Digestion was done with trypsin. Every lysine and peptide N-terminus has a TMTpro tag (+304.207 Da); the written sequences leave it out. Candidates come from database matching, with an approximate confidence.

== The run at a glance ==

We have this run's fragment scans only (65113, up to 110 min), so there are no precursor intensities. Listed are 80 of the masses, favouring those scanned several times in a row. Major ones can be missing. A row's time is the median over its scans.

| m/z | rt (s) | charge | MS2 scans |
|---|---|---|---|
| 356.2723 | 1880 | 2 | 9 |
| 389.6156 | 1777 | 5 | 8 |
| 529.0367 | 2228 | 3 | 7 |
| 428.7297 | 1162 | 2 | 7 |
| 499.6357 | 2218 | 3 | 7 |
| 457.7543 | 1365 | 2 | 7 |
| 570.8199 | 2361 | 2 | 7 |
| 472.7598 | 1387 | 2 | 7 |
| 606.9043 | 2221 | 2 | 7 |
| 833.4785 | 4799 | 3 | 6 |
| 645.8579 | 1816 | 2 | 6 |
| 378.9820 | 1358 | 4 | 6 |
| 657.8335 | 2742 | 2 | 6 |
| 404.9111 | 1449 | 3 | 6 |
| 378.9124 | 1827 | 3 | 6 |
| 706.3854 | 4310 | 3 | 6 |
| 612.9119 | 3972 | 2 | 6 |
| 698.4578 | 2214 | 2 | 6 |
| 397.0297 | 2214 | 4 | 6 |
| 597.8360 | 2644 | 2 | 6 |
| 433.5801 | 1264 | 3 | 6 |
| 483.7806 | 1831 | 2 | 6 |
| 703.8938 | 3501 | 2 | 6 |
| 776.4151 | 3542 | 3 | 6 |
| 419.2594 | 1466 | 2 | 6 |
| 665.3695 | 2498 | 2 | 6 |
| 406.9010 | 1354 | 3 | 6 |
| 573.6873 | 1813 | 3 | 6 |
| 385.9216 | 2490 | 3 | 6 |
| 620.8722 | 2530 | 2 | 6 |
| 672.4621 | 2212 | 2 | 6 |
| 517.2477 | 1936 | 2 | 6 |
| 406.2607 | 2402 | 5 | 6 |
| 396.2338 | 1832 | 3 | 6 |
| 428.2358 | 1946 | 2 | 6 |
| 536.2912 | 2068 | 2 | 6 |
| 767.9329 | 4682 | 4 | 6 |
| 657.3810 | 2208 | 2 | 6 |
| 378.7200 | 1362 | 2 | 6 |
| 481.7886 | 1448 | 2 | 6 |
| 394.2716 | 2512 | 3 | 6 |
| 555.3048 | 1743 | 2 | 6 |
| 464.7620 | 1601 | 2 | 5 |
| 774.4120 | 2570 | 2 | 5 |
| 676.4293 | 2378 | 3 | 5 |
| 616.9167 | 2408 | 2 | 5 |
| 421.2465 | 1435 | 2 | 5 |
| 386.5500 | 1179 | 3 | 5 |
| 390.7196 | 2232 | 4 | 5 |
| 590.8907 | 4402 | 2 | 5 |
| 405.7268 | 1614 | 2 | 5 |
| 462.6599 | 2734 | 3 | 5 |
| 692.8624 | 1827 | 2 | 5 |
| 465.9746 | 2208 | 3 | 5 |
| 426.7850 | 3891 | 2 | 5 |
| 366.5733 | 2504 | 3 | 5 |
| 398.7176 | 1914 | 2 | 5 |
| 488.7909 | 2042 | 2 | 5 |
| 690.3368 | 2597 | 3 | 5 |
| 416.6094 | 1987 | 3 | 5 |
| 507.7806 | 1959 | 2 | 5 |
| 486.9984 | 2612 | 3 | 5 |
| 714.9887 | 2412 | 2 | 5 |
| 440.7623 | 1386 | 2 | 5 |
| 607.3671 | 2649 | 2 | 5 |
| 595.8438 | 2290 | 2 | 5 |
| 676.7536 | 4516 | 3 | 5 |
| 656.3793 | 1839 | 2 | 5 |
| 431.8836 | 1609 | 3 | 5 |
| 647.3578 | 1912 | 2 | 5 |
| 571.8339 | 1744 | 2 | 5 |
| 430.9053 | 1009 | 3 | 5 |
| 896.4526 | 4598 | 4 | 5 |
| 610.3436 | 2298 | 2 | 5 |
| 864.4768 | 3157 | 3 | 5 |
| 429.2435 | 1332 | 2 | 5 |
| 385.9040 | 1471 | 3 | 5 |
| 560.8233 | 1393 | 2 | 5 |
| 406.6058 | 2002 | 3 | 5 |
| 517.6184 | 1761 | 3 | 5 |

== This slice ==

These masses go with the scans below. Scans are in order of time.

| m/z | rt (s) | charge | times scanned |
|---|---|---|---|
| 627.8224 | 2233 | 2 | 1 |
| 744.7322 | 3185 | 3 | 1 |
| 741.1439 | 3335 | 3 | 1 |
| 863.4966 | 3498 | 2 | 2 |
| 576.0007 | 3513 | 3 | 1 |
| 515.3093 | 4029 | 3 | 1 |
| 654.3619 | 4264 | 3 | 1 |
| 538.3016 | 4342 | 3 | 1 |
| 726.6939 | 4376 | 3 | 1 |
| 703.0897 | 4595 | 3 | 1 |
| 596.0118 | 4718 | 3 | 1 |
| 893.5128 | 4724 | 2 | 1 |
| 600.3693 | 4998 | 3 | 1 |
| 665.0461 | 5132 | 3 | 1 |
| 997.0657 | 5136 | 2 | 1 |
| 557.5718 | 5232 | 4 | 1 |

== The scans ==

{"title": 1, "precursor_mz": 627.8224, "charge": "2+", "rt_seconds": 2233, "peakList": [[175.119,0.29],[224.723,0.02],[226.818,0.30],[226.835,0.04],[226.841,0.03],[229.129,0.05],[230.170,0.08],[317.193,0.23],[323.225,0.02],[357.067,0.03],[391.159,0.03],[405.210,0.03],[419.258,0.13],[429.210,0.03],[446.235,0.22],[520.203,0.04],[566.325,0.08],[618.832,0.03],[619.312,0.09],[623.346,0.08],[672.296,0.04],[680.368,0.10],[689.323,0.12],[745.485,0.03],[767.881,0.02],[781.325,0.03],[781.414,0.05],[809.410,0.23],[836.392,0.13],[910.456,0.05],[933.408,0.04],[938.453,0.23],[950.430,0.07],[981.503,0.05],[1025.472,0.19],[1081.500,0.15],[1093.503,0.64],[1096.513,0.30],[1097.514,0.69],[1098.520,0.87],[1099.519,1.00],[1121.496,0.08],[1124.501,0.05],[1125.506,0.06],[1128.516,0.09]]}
Fragment matches:
mz,ion
175.119,y1
229.129,y2-NH3
317.193,y3
391.159,internal FGGE
419.258,b1
429.210,y4-NH3
446.235,y4
566.325,b2
619.312,p-NH3++
623.346,b3
672.296,y7-NH3
680.368,b4
689.323,y7
781.414,a5
809.410,b5
836.392,y8
910.456,a6
938.453,b6
ID: NFGGEQ[Deamidated]AAR (99%)

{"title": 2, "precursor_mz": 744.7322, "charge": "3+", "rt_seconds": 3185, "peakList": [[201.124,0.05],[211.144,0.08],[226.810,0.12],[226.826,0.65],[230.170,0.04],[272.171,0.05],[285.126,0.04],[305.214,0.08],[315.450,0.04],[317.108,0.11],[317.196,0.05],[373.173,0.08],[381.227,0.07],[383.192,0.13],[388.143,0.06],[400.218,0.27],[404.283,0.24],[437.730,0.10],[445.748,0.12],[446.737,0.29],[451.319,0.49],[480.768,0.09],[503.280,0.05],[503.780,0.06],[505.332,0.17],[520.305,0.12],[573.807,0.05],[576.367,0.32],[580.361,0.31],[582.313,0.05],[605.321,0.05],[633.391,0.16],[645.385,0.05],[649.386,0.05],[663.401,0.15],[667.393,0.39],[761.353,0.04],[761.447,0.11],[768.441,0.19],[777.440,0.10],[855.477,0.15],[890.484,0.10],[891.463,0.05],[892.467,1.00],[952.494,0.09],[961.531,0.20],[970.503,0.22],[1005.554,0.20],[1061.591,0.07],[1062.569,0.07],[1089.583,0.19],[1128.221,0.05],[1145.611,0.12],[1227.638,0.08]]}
Fragment matches:
mz,ion
201.124,internal TV
305.214,whole tag
317.108,internal SND
373.173,internal GTVD
388.143,internal ASND
404.283,b1
451.319,y1
505.332,b2
576.367,b3
580.361,y2
605.321,y9-H2O++
645.385,b4-H2O
649.386,y3-H2O
663.401,b4
667.393,y3
768.441,y4
777.440,b5
855.477,y5
892.467,b6
952.494,y6-H2O
970.503,y6
1005.554,b7
1062.569,b8
1145.611,b9-H2O
1227.638,y9
ID: VTASNDIGTVDSTSEK (99%)

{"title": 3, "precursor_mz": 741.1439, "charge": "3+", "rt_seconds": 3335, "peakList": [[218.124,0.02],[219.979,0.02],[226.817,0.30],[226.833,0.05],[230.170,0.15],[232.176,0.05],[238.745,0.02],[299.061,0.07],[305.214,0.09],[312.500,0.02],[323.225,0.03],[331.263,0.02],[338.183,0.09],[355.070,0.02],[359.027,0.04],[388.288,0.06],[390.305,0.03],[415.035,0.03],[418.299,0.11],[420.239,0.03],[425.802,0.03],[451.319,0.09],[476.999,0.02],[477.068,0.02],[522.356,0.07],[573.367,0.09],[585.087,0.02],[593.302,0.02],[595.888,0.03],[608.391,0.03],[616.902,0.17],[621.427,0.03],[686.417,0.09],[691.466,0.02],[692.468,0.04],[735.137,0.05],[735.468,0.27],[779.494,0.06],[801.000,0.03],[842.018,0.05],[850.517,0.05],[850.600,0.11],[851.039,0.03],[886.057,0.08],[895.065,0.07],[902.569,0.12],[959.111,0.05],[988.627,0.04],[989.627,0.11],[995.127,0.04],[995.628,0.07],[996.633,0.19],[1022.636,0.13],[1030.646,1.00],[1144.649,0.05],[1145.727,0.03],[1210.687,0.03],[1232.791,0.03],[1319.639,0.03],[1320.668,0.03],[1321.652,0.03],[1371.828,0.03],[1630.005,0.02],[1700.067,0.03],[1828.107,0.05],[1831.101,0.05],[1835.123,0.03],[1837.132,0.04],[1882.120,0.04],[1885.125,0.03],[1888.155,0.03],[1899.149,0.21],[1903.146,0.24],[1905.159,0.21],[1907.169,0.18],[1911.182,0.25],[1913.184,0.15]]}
Fragment matches:
mz,ion
305.214,whole tag
390.305,a1
418.299,b1
425.802,b2++
451.319,y1
522.356,y2
573.367,y8++
608.391,b5-NH3++
616.902,b5++
621.427,y3
686.417,y10++
692.468,y4
735.137,p-H2O+++
735.468,p-NH3+++
779.494,y5
801.000,b9++
842.018,b10-NH3++
850.600,b2
886.057,b11++
902.569,y11++
989.627,y7
1145.727,y8
1232.791,b5
1371.828,y10
1700.067,b10
ID: IKPERPLSAVAK (99%)

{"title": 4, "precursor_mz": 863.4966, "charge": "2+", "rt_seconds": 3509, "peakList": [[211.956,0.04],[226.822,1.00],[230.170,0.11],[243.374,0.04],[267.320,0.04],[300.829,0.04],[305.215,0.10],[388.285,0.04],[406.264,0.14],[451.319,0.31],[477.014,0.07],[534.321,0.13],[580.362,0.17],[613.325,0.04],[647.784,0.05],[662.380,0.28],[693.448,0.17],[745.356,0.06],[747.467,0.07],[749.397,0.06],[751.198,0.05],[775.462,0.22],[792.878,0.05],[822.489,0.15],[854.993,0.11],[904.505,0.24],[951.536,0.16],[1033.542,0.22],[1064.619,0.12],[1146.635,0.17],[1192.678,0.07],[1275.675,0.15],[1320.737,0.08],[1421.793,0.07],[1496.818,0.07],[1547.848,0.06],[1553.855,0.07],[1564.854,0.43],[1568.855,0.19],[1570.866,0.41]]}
Fragment matches:
mz,ion
305.215,whole tag
406.264,b1
451.319,y1
534.321,b2
580.362,y2
662.380,b3
693.448,y3
747.467,a4
775.462,b4
822.489,y4
854.993,p-NH3++
904.505,b5
951.536,y5
1033.542,b6
1064.619,y6
1146.635,b7
1192.678,y7
1275.675,b8
1320.737,y8
ID: TQQIEELQ[Deamidated]K (99%)

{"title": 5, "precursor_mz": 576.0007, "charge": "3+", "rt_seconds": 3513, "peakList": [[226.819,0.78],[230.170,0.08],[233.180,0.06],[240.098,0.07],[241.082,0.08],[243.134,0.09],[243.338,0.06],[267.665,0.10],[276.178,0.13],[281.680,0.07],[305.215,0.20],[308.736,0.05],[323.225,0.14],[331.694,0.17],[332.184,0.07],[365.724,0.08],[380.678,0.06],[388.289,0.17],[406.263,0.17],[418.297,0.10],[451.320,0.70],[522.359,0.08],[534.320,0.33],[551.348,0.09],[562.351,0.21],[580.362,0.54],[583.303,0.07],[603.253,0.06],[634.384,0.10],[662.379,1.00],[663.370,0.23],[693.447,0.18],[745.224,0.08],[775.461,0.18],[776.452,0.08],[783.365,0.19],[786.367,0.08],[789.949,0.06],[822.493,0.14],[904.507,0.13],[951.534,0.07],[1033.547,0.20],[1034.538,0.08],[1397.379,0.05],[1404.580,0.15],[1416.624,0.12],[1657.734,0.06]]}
The same neutral mass as scan 4, at another charge and at about the same time. Recurring here: scan 4's b4, b5, b6, y1, y2, y3, y4 and y5.
Fragment matches:
mz,ion
243.134,internal IE
305.215,whole tag
406.263,b1
451.320,y1
534.320,b2
562.351,y2-H2O
580.362,y2
634.384,a3
662.379,b3
693.447,y3
775.461,b4
822.493,y4
904.507,b5
951.534,y5
1033.547,b6
ID: TQQIEELQ[Deamidated]K (99%)

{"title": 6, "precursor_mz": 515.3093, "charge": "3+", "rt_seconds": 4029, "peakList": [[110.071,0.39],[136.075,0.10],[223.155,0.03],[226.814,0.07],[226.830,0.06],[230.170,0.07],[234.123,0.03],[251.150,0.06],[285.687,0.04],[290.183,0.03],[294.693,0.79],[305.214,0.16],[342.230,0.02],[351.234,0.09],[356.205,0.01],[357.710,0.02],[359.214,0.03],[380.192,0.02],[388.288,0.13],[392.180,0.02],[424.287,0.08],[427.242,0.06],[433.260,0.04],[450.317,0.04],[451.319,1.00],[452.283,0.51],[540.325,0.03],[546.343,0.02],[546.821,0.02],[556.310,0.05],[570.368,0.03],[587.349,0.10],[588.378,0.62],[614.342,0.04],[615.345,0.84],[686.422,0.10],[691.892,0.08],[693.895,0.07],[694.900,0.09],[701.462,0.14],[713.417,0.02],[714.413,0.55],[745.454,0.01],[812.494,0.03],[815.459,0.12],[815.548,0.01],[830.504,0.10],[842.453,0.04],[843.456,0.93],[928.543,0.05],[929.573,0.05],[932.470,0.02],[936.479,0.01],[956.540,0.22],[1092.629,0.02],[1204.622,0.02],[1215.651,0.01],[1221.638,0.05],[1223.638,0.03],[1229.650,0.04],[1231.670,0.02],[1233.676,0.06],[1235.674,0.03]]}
Fragment matches:
mz,ion
110.071,immonium H
136.075,immonium Y
223.155,internal LH-CO
251.150,internal LH
294.693,y2++
305.214,whole tag
351.234,y3++
380.192,internal ELH
392.180,internal YVE
424.287,a1
451.319,y1
452.283,b1
546.821,y6++
570.368,y2-H2O
587.349,a2
588.378,y2
615.345,b2
686.422,a3
701.462,y3
714.413,b3
812.494,y4-H2O
815.459,a4
830.504,y4
843.456,b4
928.543,a5
929.573,y5
956.540,b5
1092.629,y6
ID: FYVELHK (99%)

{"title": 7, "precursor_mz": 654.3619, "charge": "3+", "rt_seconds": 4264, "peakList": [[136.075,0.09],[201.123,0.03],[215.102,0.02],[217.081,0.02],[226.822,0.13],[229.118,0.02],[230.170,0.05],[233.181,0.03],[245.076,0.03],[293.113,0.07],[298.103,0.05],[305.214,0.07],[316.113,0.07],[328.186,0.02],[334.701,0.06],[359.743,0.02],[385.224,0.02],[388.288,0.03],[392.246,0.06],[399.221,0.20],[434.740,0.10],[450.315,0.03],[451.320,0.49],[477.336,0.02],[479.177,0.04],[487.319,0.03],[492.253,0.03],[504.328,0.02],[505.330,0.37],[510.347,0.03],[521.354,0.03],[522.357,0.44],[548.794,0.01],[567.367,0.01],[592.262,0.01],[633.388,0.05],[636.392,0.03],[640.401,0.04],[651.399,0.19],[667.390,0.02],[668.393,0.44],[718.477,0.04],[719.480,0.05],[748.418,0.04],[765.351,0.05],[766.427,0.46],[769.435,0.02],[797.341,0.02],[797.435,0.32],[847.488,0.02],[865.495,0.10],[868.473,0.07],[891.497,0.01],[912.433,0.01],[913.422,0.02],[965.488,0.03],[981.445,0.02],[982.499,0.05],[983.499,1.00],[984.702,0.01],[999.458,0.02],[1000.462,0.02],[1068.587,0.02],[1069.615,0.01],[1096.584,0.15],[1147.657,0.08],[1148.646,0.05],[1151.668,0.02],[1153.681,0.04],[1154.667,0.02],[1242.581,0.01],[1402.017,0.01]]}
Fragment matches:
mz,ion
136.075,immonium Y
201.123,internal DL-CO
215.102,internal VD
217.081,internal DE-CO
229.118,internal DL
245.076,internal DE
293.113,internal YE
298.103,internal EAD-H2O
305.214,whole tag
316.113,internal EAD
328.186,internal DLV
392.246,b1
399.221,internal ADLV
451.320,y1
477.336,a2
479.177,internal YEAD
487.319,b2-H2O
505.330,b2
522.357,y2
633.388,y3-H2O
640.401,a3
651.399,y3
668.393,b3
748.418,y4-H2O
766.427,y4
797.435,b4
847.488,y5-H2O
865.495,y5
868.473,b5
965.488,b6-H2O
983.499,b6
1068.587,a7
1096.584,b7
ID: SLYEADLVDEAK (99%)

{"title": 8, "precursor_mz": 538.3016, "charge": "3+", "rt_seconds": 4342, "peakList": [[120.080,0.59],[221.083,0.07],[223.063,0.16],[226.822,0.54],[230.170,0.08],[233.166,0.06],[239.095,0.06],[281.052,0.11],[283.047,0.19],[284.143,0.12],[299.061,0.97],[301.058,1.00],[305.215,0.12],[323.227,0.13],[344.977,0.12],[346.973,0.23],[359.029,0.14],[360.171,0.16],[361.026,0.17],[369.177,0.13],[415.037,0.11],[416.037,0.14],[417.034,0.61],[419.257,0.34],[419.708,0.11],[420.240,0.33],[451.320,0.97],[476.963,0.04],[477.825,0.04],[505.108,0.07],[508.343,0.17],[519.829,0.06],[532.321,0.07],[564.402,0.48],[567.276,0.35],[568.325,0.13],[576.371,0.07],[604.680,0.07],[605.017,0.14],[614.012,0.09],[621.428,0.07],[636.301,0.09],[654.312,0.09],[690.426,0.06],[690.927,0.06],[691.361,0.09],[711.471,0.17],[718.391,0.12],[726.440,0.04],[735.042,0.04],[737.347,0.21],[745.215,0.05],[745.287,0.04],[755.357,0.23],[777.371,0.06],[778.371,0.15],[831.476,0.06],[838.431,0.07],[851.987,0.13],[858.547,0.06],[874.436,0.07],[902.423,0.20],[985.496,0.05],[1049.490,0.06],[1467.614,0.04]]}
Fragment matches:
mz,ion
120.080,immonium F
305.215,whole tag
420.240,b1
451.320,y1
564.402,y2
567.276,b2
636.301,b3-H2O
654.312,b3
691.361,b4-CH4SO
711.471,y3
737.347,b4-H2O
755.357,b4
838.431,b5-CH4SO
858.547,y4
902.423,b5
985.496,b6-CH4SO
1049.490,b6
ID: DM[Oxidation]STFFIK (99%)

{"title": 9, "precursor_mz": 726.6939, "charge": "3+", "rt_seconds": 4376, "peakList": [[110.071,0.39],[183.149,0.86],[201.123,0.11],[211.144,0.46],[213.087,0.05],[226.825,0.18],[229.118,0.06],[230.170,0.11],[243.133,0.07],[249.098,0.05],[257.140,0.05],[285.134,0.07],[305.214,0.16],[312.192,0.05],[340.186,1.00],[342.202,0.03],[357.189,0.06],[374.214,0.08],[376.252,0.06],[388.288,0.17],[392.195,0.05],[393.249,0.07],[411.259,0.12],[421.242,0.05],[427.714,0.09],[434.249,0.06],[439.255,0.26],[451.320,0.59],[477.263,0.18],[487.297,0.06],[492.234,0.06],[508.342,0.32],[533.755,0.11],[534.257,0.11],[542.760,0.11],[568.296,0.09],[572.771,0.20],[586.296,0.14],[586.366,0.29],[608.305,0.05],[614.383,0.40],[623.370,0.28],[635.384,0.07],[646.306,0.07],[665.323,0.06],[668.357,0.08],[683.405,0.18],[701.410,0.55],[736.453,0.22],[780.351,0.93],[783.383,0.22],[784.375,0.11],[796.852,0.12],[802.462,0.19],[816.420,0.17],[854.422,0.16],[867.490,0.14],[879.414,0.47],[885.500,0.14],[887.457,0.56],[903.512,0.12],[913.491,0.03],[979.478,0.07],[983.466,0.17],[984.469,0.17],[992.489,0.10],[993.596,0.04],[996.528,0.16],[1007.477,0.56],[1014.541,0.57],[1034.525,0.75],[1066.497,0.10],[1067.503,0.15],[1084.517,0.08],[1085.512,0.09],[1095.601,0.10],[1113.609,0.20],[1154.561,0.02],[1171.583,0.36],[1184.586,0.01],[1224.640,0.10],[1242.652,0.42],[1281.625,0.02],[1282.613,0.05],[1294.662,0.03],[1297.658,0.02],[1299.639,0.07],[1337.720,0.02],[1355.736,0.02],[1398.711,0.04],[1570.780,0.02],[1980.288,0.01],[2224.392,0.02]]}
Fragment matches:
mz,ion
110.071,immonium H
305.214,whole tag
357.189,y3-NH3
374.214,y3
477.263,b2
487.297,y4
572.771,b8++
586.296,y10++
586.366,y5
608.305,b3
646.306,b9++
665.323,b4
780.351,b5
796.852,b12++
816.420,y7
879.414,b6
887.457,y8
979.478,a7
1007.477,b7
1034.525,y9
1154.561,y10-NH3
1171.583,y10
1281.625,y11-H2O
1282.613,y11-NH3
1299.639,y11
1398.711,y12
ID: GDMGDVQHFADDVIAQR (90%)

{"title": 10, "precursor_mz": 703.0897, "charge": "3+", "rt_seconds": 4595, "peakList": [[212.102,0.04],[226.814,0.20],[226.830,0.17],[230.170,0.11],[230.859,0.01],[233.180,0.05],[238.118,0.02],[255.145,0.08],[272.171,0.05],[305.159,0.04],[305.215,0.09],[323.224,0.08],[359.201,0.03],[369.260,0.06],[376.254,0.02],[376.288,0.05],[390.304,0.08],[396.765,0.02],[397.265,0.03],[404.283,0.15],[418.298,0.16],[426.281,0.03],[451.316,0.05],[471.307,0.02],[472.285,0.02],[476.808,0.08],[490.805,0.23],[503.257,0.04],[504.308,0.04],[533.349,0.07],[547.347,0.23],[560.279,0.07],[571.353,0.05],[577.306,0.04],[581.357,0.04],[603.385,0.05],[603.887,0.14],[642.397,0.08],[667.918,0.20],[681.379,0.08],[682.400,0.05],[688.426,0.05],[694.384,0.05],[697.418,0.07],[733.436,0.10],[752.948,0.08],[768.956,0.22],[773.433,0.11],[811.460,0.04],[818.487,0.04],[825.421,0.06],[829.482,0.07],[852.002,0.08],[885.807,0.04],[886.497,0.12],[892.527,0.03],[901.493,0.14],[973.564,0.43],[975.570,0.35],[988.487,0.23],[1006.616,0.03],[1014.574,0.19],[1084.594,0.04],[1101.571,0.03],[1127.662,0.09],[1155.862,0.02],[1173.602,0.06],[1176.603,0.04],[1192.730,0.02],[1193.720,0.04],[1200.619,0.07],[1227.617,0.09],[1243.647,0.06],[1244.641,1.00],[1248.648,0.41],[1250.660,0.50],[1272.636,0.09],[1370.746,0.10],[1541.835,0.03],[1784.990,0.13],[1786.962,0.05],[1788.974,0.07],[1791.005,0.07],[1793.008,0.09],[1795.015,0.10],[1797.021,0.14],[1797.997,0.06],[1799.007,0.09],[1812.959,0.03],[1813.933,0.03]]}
Fragment matches:
mz,ion
255.145,y2-NH3
272.171,y2
305.215,whole tag
359.201,y3
369.260,b1++
426.281,b2++
472.285,y4
490.805,b3++
547.347,b4++
571.353,y5
603.887,b5++
642.397,y6
667.918,b6++
697.418,p-NH3+++
733.436,b7++
768.956,b8++
773.433,y7
818.487,b9++
901.493,y8
1014.574,y9
1127.662,y10
1370.746,y12
ID: KNEILQMAVLSPR (99%)
Likely also present: IYTFGPTFR (2+, m/z 703.39): y5 577.306, b2 581.357, y7 825.421, b4 829.482, b5 886.497, y8 988.487, b7 1084.594

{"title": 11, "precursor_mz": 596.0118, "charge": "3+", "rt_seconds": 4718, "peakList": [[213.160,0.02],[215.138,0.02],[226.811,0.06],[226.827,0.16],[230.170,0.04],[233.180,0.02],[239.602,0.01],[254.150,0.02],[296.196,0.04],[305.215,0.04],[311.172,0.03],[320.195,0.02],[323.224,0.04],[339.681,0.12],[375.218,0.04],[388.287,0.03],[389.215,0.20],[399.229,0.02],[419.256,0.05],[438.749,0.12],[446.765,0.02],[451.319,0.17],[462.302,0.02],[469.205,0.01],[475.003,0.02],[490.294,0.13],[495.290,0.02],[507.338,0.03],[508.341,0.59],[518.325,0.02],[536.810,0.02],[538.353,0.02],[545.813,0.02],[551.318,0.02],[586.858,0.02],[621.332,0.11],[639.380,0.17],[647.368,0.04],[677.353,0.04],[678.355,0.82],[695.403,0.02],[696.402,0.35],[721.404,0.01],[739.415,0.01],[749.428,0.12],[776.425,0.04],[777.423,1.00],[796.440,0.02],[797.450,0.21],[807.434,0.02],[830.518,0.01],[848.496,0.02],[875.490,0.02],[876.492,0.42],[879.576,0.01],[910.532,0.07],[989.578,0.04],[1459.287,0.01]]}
Fragment matches:
mz,ion
213.160,internal VL
215.138,internal LT
305.215,whole tag
320.195,y3++
399.229,y5++
419.256,b1
446.765,y6-H2O++
451.319,y1
462.302,a2
490.294,b2
508.341,y2
621.332,b3
639.380,y3
678.355,b4
696.402,y4
749.428,a5
777.423,b5
797.450,y5
848.496,a6
876.492,b6
910.532,y6
989.578,b7
ID: NAMGVVLTGMGK (99%)

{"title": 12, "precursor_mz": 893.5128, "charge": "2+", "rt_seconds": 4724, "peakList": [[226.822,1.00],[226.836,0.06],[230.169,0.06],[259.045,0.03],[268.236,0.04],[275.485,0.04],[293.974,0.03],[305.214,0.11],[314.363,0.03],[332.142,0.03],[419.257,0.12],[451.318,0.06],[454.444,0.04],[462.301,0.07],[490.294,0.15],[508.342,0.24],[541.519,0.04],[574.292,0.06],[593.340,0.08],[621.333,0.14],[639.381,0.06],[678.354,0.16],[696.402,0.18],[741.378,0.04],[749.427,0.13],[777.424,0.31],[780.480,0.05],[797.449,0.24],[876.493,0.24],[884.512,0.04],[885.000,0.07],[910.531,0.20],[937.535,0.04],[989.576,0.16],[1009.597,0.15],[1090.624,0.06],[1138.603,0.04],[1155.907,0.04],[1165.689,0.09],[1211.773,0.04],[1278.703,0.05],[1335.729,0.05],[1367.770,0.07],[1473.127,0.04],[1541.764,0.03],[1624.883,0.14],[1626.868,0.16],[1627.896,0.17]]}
The same neutral mass as scan 11, at another charge and at about the same time. Shared peaks include scan 11's b6, b7, y1, y2, y3, y4, y5 and y6.
Fragment matches:
mz,ion
305.214,whole tag
419.257,b1
451.318,y1
462.301,a2
490.294,b2
508.342,y2
593.340,a3
621.333,b3
639.381,y3
678.354,b4
696.402,y4
749.427,a5
777.424,b5
797.449,y5
876.493,b6
884.512,p-H2O++
885.000,p-NH3++
910.531,y6
989.576,b7
1009.597,y7
1090.624,b8
1165.689,y9
1367.770,y11
ID: NAMGVVLTGMGK (99%)

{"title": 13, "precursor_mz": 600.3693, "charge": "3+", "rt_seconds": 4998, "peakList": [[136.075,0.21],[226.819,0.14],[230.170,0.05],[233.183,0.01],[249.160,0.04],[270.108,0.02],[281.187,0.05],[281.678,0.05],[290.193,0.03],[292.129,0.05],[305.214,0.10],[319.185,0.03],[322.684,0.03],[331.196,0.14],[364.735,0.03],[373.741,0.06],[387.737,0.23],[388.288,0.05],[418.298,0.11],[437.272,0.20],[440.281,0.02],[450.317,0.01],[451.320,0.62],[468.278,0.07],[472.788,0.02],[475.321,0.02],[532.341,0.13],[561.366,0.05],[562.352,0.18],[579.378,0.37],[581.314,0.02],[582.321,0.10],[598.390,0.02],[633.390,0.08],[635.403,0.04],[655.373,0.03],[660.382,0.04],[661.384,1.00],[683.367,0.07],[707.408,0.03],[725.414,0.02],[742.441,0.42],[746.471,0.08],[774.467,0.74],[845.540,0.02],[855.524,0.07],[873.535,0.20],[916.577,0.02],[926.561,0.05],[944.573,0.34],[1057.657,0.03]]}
Fragment matches:
mz,ion
136.075,immonium Y
281.678,y2-NH3++
290.193,y2++
292.129,internal YQ
305.214,whole tag
418.298,b1
451.320,y1
532.341,b2
561.366,y2-H2O
562.352,y2-NH3
579.378,y2
633.390,a3
661.384,b3
725.414,y3-NH3
742.441,y3
746.471,a4
774.467,b4
845.540,a5
855.524,y4
873.535,b5
916.577,a6
926.561,y5
944.573,b6
1057.657,b7
ID: LNEIVAIYQK (99%)

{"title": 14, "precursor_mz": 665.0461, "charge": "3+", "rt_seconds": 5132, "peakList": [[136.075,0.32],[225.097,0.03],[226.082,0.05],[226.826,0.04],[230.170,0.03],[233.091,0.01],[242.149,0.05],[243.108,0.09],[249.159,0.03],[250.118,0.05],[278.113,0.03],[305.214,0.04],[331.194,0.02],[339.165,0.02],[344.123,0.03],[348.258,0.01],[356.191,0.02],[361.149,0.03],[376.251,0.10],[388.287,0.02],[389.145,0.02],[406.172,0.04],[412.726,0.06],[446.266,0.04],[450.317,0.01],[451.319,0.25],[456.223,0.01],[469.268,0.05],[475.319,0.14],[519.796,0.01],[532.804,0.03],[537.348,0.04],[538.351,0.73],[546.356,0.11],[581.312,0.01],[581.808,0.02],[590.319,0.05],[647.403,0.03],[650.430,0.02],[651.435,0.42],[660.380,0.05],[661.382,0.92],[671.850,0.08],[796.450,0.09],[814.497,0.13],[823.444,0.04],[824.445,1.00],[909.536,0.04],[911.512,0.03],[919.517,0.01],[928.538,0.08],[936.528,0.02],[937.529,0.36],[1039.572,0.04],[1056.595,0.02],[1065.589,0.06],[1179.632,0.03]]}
Fragment matches:
mz,ion
136.075,immonium Y
242.149,internal IQ
243.108,internal QN
250.118,internal NY-CO
278.113,internal NY
305.214,whole tag
348.258,a1
356.191,internal IQN
376.251,b1
406.172,internal QNY
451.319,y1
475.319,b2
519.796,y6-H2O++
538.351,y2
546.356,b3
651.435,y3
661.382,b4
796.450,a5
814.497,y4
824.445,b5
909.536,a6
911.512,y5-NH3
919.517,b6-H2O
928.538,y5
937.529,b6
1039.572,y6-NH3
1056.595,y6
1065.589,b7
1179.632,b8
ID: AVADYIQNYLSK (99%)

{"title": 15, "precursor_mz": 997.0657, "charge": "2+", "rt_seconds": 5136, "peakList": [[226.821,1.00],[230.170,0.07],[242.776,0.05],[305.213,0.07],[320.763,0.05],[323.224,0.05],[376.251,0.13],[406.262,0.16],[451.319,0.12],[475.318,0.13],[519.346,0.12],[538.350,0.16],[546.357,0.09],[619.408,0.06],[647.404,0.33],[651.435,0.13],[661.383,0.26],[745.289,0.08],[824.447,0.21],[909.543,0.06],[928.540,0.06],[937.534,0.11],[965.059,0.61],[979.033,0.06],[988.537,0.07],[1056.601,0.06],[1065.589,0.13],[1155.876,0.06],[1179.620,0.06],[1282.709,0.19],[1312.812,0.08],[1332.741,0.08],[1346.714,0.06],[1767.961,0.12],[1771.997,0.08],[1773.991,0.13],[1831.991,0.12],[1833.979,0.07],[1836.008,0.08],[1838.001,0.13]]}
Same neutral mass as scan 14, in a different charge state and at about the same time. Shared peaks include scan 14's b6, b7, b8, y1, y2, y3, y5 and y6.
Fragment matches:
mz,ion
305.213,whole tag
376.251,b1
451.319,y1
475.318,b2
538.350,y2
546.357,b3
651.435,y3
661.383,b4
824.447,b5
928.540,y5
937.534,b6
1056.601,y6
1065.589,b7
1179.620,b8
1332.741,y8
ID: AVADYIQNYLSK (99%)

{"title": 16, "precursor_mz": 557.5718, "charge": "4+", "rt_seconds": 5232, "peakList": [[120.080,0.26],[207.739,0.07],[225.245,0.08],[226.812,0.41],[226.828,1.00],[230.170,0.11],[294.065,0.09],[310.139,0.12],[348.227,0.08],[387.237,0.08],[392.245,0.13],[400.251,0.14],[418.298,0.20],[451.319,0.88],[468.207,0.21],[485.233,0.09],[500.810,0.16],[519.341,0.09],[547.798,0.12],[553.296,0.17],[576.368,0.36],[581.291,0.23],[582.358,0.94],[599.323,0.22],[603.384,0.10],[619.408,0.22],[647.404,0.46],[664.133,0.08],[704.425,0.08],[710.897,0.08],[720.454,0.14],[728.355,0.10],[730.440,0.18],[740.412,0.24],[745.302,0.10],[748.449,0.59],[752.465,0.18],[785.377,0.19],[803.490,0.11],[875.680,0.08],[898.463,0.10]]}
Fragment matches:
mz,ion
120.080,immonium F
310.139,internal PPD
348.227,y3++
418.298,b1
451.319,y1
468.207,internal PPDTG
519.341,b2
576.368,b3
581.291,internal PPDTGI
582.358,y2
619.408,a4
647.404,b4
720.454,a5
730.440,b5-H2O
740.412,y11++
748.449,b5
752.465,y4
ID: LTGATPPDTGIFGIMK (99%)

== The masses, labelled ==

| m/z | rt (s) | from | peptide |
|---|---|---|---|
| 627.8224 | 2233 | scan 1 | NFGGEQ[Deamidated]AAR |
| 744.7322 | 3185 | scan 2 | VTASNDIGTVDSTSEK |
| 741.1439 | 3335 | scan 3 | IKPERPLSAVAK |
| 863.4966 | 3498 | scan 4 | TQQIEELQ[Deamidated]K |
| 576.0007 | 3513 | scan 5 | TQQIEELQ[Deamidated]K |
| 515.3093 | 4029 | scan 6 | FYVELHK |
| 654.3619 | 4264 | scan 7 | SLYEADLVDEAK |
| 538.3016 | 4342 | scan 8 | DM[Oxidation]STFFIK |
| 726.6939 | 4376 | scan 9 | GDMGDVQHFADDVIAQR |
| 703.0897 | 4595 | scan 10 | KNEILQMAVLSPR |
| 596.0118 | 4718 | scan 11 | NAMGVVLTGMGK |
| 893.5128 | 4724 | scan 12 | NAMGVVLTGMGK |
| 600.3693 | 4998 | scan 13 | LNEIVAIYQK |
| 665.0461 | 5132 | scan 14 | AVADYIQNYLSK |
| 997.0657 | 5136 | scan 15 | AVADYIQNYLSK |
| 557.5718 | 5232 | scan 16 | LTGATPPDTGIFGIMK |